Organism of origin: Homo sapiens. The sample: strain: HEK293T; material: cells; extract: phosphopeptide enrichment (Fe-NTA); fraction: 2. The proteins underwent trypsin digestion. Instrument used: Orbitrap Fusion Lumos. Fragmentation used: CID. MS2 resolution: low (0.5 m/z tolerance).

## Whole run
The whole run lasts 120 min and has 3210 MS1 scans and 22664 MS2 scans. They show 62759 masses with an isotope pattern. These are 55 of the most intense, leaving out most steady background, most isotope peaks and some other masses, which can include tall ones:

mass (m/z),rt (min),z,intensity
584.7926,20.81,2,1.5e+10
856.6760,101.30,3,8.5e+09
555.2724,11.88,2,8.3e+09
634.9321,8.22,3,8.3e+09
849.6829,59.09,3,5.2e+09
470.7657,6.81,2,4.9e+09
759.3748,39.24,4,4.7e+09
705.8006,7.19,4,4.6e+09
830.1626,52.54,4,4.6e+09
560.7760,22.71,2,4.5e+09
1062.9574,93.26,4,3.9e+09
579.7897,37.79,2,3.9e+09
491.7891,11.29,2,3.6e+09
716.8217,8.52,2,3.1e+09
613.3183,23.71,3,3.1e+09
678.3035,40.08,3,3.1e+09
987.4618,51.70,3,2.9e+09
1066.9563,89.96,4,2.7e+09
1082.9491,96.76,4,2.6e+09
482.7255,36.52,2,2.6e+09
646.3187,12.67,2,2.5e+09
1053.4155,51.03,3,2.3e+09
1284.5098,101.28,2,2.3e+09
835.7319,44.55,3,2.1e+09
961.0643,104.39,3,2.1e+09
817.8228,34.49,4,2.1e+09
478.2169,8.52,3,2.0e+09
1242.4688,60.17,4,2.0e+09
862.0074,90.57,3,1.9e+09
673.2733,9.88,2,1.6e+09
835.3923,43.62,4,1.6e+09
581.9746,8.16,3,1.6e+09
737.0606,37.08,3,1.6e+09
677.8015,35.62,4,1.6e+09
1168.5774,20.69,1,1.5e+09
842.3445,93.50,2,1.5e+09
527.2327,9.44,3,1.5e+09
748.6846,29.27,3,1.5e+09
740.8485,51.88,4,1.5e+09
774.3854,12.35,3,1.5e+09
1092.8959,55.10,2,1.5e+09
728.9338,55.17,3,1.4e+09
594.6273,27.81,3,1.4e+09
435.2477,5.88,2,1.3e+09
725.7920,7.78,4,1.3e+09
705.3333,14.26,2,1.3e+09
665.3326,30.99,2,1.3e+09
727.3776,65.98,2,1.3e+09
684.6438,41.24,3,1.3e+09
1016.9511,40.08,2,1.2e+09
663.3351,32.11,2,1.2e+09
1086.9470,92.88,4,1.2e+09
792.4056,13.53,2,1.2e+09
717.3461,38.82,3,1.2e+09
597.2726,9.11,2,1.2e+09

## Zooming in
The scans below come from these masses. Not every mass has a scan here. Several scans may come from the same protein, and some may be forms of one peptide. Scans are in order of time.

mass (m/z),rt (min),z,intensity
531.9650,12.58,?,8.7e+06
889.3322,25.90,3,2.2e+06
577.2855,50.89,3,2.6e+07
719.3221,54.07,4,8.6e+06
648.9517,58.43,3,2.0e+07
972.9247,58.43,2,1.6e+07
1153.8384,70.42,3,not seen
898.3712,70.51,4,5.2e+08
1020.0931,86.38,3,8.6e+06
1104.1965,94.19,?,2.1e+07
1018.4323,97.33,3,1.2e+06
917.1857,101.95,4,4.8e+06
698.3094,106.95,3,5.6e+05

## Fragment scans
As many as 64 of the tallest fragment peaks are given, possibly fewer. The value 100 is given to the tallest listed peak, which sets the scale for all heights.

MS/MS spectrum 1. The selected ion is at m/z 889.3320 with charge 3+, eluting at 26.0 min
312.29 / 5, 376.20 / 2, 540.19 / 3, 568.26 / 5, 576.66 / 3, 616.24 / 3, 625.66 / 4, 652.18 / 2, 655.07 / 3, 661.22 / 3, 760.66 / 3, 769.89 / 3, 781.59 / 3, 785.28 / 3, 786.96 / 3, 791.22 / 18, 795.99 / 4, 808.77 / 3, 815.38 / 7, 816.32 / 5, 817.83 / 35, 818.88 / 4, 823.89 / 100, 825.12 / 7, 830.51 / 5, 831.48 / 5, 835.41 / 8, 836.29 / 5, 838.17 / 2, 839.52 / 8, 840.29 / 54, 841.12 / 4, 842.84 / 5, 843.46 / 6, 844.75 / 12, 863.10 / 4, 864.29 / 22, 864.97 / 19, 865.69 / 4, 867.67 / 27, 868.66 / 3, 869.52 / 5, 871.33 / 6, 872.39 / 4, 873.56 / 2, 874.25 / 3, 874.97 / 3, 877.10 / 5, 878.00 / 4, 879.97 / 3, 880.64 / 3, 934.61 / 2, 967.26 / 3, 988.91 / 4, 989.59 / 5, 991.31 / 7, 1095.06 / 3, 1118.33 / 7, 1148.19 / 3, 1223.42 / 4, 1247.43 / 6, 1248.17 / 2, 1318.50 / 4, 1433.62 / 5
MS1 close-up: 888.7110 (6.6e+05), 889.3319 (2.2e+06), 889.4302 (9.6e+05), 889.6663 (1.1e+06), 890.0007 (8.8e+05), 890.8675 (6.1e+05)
Fragment annotation: {"312.29": "y2", "540.19": "y4", "839.52": "y13²⁺", "616.24": "b4", "874.25": "b6", "989.59": "b7", "1118.33": "b8", "1247.43": "b9", "1318.50": "b10", "1433.62": "b11", "568.26": "y9-H3PO4²⁺", "625.66": "y10-H3PO4²⁺", "661.22": "y11-H3PO4²⁺"}
First choice: [TMT6plex]-GTLDEEDEEADS[Phospho]DT[Phospho]DDIDHR - 90%

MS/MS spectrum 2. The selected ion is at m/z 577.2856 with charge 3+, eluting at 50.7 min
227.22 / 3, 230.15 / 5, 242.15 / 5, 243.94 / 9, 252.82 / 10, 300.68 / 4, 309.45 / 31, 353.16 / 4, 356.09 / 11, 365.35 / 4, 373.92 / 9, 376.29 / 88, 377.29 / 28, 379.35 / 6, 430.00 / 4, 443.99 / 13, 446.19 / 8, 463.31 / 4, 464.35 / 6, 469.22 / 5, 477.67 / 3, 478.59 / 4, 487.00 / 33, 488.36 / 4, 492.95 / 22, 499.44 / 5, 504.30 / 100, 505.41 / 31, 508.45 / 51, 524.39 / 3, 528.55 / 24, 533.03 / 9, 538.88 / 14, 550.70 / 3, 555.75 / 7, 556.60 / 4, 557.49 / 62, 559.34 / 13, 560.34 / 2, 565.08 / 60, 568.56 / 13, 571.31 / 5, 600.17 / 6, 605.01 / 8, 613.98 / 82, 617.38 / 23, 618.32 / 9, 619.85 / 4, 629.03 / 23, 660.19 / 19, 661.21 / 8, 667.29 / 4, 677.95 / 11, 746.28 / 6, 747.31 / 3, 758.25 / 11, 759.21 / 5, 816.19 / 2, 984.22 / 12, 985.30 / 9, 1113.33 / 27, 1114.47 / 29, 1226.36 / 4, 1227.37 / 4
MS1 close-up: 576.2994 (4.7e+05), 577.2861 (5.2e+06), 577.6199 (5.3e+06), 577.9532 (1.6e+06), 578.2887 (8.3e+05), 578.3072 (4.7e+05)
Fragment annotation: {"376.29": "y1", "504.30": "y2", "252.82": "y2²⁺", "617.38": "y3", "309.45": "y3²⁺", "746.28": "y4", "373.92": "y4²⁺", "487.00": "y6²⁺", "446.19": "b2", "758.25": "b4", "984.22": "b6", "492.95": "b6²⁺", "1113.33": "b7", "557.49": "b7²⁺", "1226.36": "b8", "613.98": "b8²⁺", "677.95": "b9²⁺", "528.55": "y7-H3PO4²⁺", "660.19": "b4-H3PO4", "379.35": "b5-H3PO4²⁺", "443.99": "b6-H3PO4²⁺", "508.45": "b7-H3PO4²⁺", "565.08": "b8-H3PO4²⁺", "605.01": "b8-H2O²⁺", "629.03": "b9-H3PO4²⁺", "377.29": "y1 iso1", "505.41": "y2 iso1", "618.32": "y3 iso1", "661.21": "b4-H3PO4 iso1", "747.31": "y4 iso1", "759.21": "b4 iso1", "985.30": "b6 iso1"}
First choice: [TMT6plex]-SEMT[Phospho]PEELQK[TMT6plex] - 65% / [TMT6plex]-S[Phospho]EMTPEELQK[TMT6plex] - 30%
Too few site-determining ions to place the modification firmly.

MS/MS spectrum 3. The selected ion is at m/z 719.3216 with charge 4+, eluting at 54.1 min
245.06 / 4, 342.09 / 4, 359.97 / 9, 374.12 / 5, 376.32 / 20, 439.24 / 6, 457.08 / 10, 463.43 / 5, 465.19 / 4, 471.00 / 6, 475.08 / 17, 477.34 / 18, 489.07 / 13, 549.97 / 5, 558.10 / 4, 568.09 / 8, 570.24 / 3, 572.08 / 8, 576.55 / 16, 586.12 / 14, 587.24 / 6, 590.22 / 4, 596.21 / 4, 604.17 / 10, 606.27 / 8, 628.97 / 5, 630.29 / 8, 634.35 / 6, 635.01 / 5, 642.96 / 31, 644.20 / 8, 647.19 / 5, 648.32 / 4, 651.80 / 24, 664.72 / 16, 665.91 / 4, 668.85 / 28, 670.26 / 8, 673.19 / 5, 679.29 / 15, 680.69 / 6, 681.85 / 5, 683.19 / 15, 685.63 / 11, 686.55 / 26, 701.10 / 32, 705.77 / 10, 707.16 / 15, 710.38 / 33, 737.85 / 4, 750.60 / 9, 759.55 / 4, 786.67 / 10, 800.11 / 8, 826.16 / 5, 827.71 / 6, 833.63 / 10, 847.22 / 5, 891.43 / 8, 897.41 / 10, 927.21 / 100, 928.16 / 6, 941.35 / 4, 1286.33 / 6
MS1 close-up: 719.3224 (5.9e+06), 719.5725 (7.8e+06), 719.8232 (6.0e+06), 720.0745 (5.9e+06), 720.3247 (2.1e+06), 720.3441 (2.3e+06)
Fragment annotation: {"376.32": "y1", "477.34": "y2", "606.27": "y3", "651.80": "y9²⁺", "759.55": "y11²⁺", "897.41": "y21³⁺", "1286.33": "b11", "679.29": "b12²⁺", "750.60": "y11-H2O²⁺", "630.29": "b12-H3PO4²⁺", "670.26": "b12-H2O²⁺", "737.85": "b14-H3PO4²⁺"}
First choice: [Acetyl]-AAPEEHDS[Phospho]PTEASQPIVEEEETK[TMT6plex] - 85% / [Acetyl]-AAPEEHDSPT[Phospho]EASQPIVEEEETK[TMT6plex] - 5%
Too few site-determining ions to place the modification firmly.

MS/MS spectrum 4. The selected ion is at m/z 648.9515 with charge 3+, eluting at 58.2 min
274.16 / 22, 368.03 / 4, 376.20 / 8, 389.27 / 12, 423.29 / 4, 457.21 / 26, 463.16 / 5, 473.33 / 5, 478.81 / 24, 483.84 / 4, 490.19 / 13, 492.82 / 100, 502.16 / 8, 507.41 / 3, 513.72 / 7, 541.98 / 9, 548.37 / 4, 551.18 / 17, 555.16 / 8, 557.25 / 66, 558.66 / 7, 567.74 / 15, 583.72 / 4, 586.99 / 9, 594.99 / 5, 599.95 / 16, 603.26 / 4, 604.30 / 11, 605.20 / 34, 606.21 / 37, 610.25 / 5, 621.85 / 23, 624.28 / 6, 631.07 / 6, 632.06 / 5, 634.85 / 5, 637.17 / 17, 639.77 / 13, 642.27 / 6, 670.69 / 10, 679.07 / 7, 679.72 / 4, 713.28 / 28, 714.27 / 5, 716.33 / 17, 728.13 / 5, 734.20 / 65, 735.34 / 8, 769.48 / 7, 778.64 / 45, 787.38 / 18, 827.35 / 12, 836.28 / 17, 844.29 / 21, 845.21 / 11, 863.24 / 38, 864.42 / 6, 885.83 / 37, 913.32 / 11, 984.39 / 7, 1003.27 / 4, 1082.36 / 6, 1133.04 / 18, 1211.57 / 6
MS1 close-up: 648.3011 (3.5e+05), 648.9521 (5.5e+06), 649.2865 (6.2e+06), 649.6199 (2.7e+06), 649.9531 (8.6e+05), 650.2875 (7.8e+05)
Fragment annotation: {"274.16": "y2", "389.27": "y3", "490.19": "y4", "605.20": "y5", "734.20": "y6", "863.24": "y7", "551.18": "y9²⁺", "555.16": "b3", "642.27": "b4", "713.28": "b5", "844.29": "b6", "1082.36": "b8", "1211.57": "b9", "606.21": "b9²⁺", "670.69": "b10²⁺", "728.13": "b11²⁺", "778.64": "b12²⁺", "836.28": "b13²⁺", "885.83": "b14²⁺", "1003.27": "y9-H3PO4", "502.16": "y9-H3PO4²⁺", "567.74": "y10-H3PO4²⁺", "603.26": "y11-H3PO4²⁺", "624.28": "b4-H2O", "913.32": "b7-H3PO4", "457.21": "b7-H3PO4²⁺", "984.39": "b8-H3PO4", "492.82": "b8-H3PO4²⁺", "557.25": "b9-H3PO4²⁺", "621.85": "b10-H3PO4²⁺", "787.38": "b13-H3PO4²⁺", "541.98": "b8²⁺ or y9-H2O²⁺", "827.35": "b13-H2O²⁺ or b6-NH3", "714.27": "b5 iso1", "735.34": "y6 iso1", "845.21": "b6 iso1", "864.42": "y7 iso1"}
First choice: [TMT6plex]-PLDSAMS[Phospho]AEEDTDVR - 99%

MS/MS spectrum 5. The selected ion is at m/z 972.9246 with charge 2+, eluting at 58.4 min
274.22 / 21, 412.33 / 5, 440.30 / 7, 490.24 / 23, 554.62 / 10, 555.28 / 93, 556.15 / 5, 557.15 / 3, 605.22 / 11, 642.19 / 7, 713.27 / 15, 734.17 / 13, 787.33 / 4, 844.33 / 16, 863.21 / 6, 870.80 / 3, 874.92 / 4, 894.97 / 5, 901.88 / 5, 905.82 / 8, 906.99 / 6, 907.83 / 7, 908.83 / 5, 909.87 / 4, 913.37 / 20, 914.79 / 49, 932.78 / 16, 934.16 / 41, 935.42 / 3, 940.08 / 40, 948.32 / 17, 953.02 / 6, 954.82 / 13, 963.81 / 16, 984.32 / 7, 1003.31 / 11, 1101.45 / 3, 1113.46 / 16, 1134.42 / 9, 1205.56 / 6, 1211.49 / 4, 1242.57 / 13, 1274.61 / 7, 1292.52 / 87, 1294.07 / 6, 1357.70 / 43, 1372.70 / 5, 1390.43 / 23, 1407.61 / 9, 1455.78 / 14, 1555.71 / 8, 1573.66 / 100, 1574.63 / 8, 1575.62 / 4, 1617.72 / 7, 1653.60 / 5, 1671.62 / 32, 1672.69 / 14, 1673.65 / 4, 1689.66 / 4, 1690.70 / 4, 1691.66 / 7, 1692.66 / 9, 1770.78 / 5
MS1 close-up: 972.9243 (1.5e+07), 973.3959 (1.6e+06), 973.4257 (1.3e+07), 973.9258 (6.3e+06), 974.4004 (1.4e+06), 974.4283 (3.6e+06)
Same neutral mass as scan 4, at another charge and at about the same time. Recurring here: scan 4's b5, b6, b9, y2, y4, y5, y6 and y7.
Fragment annotation: {"274.22": "y2", "490.24": "y4", "605.22": "y5", "734.17": "y6", "863.21": "y7", "934.16": "y8", "1101.45": "y9", "1390.43": "y12", "440.30": "b2", "555.28": "b3", "642.19": "b4", "713.27": "b5", "844.33": "b6", "1211.49": "b9", "1671.62": "b13", "1770.78": "b14", "1003.31": "y9-H3PO4", "1134.42": "y10-H3PO4", "1205.56": "y11-H3PO4", "1292.52": "y12-H3PO4", "1407.61": "y13-H3PO4", "913.37": "b7-H3PO4", "984.32": "b8-H3PO4", "1113.46": "b9-H3PO4", "1242.57": "b10-H3PO4", "1357.70": "b11-H3PO4", "1573.66": "b13-H3PO4", "1653.60": "b13-H2O", "412.33": "a2", "963.81": "parent-H2O²⁺", "556.15": "b3 iso1", "1574.63": "b13-H3PO4 iso1"}
First choice: [TMT6plex]-PLDSAMS[Phospho]AEEDTDVR - 99%

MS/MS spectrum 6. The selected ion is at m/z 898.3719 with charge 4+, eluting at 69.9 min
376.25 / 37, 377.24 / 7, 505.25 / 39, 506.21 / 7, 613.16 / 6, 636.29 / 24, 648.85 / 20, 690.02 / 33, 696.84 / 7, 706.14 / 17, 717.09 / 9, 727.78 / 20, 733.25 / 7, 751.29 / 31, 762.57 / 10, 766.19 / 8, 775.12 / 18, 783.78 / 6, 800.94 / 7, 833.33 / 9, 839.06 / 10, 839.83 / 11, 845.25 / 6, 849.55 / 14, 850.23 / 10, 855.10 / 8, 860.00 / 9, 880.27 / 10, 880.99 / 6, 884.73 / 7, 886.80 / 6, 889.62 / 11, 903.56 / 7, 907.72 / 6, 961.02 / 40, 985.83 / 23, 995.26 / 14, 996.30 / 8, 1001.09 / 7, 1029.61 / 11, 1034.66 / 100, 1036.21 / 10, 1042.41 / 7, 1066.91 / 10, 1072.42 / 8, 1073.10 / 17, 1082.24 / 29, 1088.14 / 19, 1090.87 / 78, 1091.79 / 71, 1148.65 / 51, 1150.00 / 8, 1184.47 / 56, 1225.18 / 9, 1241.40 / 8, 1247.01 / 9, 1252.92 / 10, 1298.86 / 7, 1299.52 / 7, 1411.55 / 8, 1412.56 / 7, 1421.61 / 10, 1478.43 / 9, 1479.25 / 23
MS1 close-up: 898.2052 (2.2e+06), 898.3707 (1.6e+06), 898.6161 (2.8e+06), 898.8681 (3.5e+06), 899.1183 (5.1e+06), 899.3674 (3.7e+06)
Fragment annotation: {"376.25": "y1", "505.25": "y2", "636.29": "y3", "751.29": "y4", "880.27": "y5", "995.26": "y6", "762.57": "y11²⁺", "717.09": "b10²⁺", "961.02": "b14²⁺", "1034.66": "b15²⁺", "1090.87": "b16²⁺", "1148.65": "b17²⁺", "1184.47": "b18²⁺", "1241.40": "b19²⁺", "1478.43": "b23²⁺", "733.25": "y4-H2O", "850.23": "b5-H2O", "855.10": "b13-H3PO4²⁺", "985.83": "b15-H3PO4²⁺", "1042.41": "b16-H3PO4²⁺", "377.24": "y1 iso1", "506.21": "y2 iso1", "996.30": "y6 iso1"}
First choice: [TMT6plex]-S[Phospho]QLDDHPESDDEENFIDANDDEDMEK[TMT6plex] - 55% / [TMT6plex]-SQLDDHPES[Phospho]DDEENFIDANDDEDMEK[TMT6plex] - 40%
Too few site-determining ions to place the modification firmly.

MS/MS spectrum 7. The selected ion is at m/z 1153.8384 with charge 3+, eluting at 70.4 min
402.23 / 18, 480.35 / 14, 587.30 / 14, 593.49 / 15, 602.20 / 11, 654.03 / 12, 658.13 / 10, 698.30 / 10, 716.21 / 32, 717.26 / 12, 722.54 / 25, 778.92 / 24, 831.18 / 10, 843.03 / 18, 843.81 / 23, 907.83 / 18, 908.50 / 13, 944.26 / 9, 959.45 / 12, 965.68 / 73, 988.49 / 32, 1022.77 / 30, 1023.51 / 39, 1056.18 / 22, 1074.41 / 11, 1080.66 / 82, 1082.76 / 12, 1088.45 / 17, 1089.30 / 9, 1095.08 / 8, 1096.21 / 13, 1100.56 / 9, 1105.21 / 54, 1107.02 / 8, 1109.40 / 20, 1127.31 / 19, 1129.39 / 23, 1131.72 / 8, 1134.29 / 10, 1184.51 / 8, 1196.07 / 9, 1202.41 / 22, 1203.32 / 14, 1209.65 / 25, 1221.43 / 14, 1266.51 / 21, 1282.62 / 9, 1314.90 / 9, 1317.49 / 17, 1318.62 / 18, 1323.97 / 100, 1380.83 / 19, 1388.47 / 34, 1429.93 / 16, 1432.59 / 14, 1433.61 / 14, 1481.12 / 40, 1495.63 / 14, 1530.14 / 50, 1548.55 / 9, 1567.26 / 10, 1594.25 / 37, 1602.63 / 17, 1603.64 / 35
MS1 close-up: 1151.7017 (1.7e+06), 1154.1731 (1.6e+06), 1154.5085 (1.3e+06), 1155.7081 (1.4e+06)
Fragment annotation: {"402.23": "b2", "602.20": "b4", "959.45": "b5", "480.35": "b5²⁺", "593.49": "b7²⁺", "658.13": "b8²⁺", "722.54": "b9²⁺", "778.92": "b10²⁺", "907.83": "b12²⁺", "965.68": "b13²⁺", "1080.66": "b15²⁺", "1209.65": "b17²⁺", "1266.51": "b18²⁺", "1323.97": "b19²⁺", "1388.47": "b20²⁺", "1495.63": "b22²⁺", "587.30": "y5-H3PO4", "716.21": "y6-H3PO4", "1317.49": "y11-H3PO4", "1432.59": "y12-H3PO4", "1380.83": "y21-H3PO4²⁺", "1481.12": "y23-H3PO4²⁺", "1594.25": "b24-H3PO4²⁺", "1429.93": "y21²⁺ or b21-H2O²⁺", "1530.14": "y23²⁺ or b23-H3PO4²⁺", "717.26": "y6-H3PO4 iso1", "1433.61": "y12-H3PO4 iso1"}
First choice: [TMT6plex]-GDAEK[TMT6plex]PEEELEEDDDEELDETLS[Phospho]ER - 75% / [TMT6plex]-GDAEK[TMT6plex]PEEELEEDDDEELDET[Phospho]LSER - 20%
Too few site-determining ions to place the modification firmly.

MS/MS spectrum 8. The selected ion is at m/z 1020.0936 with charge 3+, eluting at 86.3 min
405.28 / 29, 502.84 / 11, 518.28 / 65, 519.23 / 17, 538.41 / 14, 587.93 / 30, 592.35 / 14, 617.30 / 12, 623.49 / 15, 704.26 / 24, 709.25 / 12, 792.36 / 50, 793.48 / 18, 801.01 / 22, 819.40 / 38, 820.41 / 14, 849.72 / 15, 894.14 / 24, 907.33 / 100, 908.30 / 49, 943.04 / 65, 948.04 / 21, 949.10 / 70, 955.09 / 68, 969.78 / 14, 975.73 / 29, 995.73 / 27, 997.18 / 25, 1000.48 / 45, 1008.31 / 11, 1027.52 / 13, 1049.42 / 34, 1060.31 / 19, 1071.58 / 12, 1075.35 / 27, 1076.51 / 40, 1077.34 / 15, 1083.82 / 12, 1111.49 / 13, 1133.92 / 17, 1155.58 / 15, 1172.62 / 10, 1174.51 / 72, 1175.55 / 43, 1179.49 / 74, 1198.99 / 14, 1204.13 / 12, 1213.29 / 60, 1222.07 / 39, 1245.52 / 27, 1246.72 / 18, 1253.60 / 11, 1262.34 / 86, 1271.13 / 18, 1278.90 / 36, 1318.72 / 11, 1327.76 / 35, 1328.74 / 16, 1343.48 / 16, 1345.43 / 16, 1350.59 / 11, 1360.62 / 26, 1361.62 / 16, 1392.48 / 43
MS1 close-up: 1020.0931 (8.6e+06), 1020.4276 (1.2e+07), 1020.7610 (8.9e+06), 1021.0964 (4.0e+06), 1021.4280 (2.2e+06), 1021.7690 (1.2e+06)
Fragment annotation: {"405.28": "y3", "518.28": "y4", "617.30": "y5", "704.26": "y6", "819.40": "y7", "1049.42": "y9", "1345.43": "y11", "849.72": "y14²⁺", "943.04": "y16²⁺", "1076.51": "y19²⁺", "1133.92": "y20²⁺", "592.35": "b4", "792.36": "b6", "1075.35": "b9", "1174.51": "b10", "1245.52": "b11", "1360.62": "b12", "709.25": "b13²⁺", "1271.13": "b22²⁺", "1327.76": "b23²⁺", "1392.48": "b24²⁺", "1071.58": "b19-H3PO4²⁺", "1111.49": "b19-H2O²⁺", "1172.62": "b21-H3PO4²⁺", "907.33": "b7 or y15²⁺", "1343.48": "y24²⁺ or b24-H3PO4²⁺", "519.23": "y4 iso1", "793.48": "b6 iso1", "820.41": "y7 iso1", "1175.55": "b10 iso1", "1361.62": "b12 iso1"}
First choice: [TMT6plex]-SGSMSLDPAVADGS[Phospho]ES[Phospho]ETEDSVLETR - 75% / [TMT6plex]-SGSMSLDPAVADGS[Phospho]ESET[Phospho]EDSVLETR - 15% / [TMT6plex]-SGSMSLDPAVADGSES[Phospho]ET[Phospho]EDSVLETR - 5%
Too few site-determining ions to place the modification firmly.

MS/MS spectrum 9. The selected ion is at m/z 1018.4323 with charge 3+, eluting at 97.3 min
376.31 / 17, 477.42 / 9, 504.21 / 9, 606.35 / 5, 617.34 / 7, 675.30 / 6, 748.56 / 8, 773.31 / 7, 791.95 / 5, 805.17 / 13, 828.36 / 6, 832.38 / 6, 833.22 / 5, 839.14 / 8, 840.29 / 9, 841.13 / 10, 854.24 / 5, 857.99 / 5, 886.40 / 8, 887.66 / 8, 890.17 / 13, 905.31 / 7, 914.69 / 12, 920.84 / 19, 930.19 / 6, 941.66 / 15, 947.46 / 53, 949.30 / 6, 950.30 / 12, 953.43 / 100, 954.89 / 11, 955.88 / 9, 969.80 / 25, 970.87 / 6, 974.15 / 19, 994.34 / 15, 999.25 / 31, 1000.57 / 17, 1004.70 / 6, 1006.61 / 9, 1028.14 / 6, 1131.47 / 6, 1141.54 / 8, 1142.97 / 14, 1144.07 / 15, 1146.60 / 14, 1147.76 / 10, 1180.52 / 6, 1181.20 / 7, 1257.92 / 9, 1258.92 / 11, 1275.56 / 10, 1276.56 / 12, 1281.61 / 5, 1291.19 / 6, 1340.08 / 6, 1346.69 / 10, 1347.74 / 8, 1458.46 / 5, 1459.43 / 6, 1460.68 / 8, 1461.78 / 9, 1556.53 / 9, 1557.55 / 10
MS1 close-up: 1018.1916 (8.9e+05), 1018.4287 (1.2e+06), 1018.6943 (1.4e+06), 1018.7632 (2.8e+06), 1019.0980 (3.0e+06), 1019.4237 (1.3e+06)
Fragment annotation: {"376.31": "y1", "477.42": "y2", "606.35": "y3", "773.31": "y4", "854.24": "y11²⁺", "890.17": "y12²⁺", "886.40": "b6", "999.25": "b7", "1146.60": "b8", "1275.56": "b9", "1346.69": "b10", "1460.68": "b11", "675.30": "y4-H3PO4", "748.56": "y10-H3PO4²⁺", "905.31": "y13-H3PO4²⁺", "805.17": "y11-H3PO4²⁺ or b12-H2O²⁺", "1147.76": "b8 iso1", "1347.74": "b10 iso1", "1461.78": "b11 iso1"}
First choice: [TMT6plex]-LSLNNDIFEANS[Phospho]DS[Phospho]DQQS[Phospho]ETK[TMT6plex] - 90%

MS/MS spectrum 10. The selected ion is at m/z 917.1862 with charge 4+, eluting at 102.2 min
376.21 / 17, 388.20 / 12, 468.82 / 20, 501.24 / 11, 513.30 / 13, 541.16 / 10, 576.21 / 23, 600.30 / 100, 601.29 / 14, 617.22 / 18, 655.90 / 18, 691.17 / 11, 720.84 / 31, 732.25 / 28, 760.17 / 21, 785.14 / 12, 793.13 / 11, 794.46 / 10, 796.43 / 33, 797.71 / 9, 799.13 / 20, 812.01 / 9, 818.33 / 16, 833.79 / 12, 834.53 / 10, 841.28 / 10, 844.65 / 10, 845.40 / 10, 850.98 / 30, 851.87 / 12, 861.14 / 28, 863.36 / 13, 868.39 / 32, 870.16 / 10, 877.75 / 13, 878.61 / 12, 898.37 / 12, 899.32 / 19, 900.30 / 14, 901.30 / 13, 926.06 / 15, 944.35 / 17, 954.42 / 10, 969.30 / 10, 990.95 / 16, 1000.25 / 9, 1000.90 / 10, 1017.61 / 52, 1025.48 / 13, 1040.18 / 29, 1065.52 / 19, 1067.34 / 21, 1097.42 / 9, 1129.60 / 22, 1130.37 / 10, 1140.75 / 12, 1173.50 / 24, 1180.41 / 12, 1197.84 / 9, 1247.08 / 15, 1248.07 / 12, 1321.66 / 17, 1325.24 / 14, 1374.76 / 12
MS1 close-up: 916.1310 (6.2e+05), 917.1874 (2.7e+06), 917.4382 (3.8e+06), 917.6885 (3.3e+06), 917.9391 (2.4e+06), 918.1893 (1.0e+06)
Fragment annotation: {"388.20": "y4", "617.22": "y6", "732.25": "y7", "1017.61": "y10", "1173.50": "y12", "794.46": "y16²⁺", "944.35": "y19²⁺", "1000.90": "y20²⁺", "1129.60": "y22²⁺", "501.24": "b3", "600.30": "b4", "796.43": "b6", "954.42": "b8", "1025.48": "b9", "1040.18": "b18²⁺", "1247.08": "b22²⁺", "1325.24": "b24²⁺", "1374.76": "b25²⁺", "990.95": "b18-H3PO4²⁺ or b17²⁺", "601.29": "b4 iso1"}
First choice: [TMT6plex]-VTAVPVSAADS[Phospho]TEELAEVEEGVGVVGEDNDAAAR - 65% / [TMT6plex]-VTAVPVSAADST[Phospho]EELAEVEEGVGVVGEDNDAAAR - 30%
Too few site-determining ions to place the modification firmly.

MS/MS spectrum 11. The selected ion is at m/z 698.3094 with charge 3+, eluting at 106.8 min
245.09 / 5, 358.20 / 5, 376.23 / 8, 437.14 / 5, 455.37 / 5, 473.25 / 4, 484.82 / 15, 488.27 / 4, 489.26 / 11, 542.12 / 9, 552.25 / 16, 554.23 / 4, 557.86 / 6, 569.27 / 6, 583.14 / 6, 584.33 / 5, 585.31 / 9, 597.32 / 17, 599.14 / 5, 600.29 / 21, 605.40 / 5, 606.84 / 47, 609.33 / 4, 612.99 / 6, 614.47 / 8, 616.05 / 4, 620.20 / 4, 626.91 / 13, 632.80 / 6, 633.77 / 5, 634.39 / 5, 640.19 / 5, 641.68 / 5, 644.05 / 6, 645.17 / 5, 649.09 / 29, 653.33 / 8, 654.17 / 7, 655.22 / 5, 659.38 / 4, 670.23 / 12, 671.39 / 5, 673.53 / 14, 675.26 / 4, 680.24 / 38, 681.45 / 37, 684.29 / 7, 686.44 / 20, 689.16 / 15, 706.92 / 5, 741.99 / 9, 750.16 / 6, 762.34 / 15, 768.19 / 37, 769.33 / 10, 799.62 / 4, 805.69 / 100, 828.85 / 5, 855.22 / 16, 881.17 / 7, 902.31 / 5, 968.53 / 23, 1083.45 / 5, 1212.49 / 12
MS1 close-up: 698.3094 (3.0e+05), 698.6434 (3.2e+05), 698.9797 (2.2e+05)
Fragment annotation: {"437.14": "y3", "552.25": "y4", "768.19": "y6", "855.22": "b5", "968.53": "b6", "484.82": "b6²⁺", "1083.45": "b7", "542.12": "b7²⁺", "1212.49": "b8", "606.84": "b8²⁺", "706.92": "b10²⁺", "828.85": "b12²⁺", "902.31": "b13²⁺", "557.86": "b8-H3PO4²⁺", "614.47": "b9-H3PO4²⁺", "762.34": "b11-H2O²⁺", "585.31": "a3", "769.33": "y6 iso1"}
First choice: [TMT6plex]-SES[Phospho]ELIDELSEDFDR - 75% / [TMT6plex]-S[Phospho]ESELIDELSEDFDR - 20%
Too few site-determining ions to place the modification firmly.

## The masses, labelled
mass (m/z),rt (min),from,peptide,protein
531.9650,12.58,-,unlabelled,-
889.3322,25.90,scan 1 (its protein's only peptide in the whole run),[TMT6plex]-GTLDEEDEEADS[Phospho]DT[Phospho]DDIDHR,GPN1 (rests on one peptide)
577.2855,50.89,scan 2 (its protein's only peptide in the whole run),[TMT6plex]-SEMT[Phospho]PEELQK[TMT6plex] (site uncertain),SNRPD2 (rests on one peptide)
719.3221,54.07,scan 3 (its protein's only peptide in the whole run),[Acetyl]-AAPEEHDS[Phospho]PTEASQPIVEEEETK[TMT6plex] (site uncertain),DDX47 (rests on one peptide)
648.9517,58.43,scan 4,[TMT6plex]-PLDSAMS[Phospho]AEEDTDVR,MPHOSPH8
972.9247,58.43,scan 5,[TMT6plex]-PLDSAMS[Phospho]AEEDTDVR,MPHOSPH8
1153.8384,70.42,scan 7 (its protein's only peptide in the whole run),[TMT6plex]-GDAEK[TMT6plex]PEEELEEDDDEELDETLS[Phospho]ER (site uncertain),TOMM22 (rests on one peptide)
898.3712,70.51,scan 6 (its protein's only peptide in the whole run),[TMT6plex]-S[Phospho]QLDDHPESDDEENFIDANDDEDMEK[TMT6plex] (site uncertain),CEBPZ (rests on one peptide)
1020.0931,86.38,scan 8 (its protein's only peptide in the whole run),[TMT6plex]-SGSMSLDPAVADGS[Phospho]ES[Phospho]ETEDSVLETR (site uncertain),EVI5 (rests on one peptide)
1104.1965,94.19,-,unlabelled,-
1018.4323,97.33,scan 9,[TMT6plex]-LSLNNDIFEANS[Phospho]DS[Phospho]DQQS[Phospho]ETK[TMT6plex],MPHOSPH8
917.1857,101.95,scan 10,[TMT6plex]-VTAVPVSAADS[Phospho]TEELAEVEEGVGVVGEDNDAAAR (site uncertain),MPHOSPH8
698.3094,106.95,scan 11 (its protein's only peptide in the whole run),[TMT6plex]-SES[Phospho]ELIDELSEDFDR (site uncertain),CAST (rests on one peptide)

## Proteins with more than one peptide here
- Scans 4, 5, 9 and 10: 3 peptides of M-phase phosphoprotein 8 (MPHOSPH8, Q99549). These scans cover residues 10-43, 125-145 and 313-327 of its 860 residues.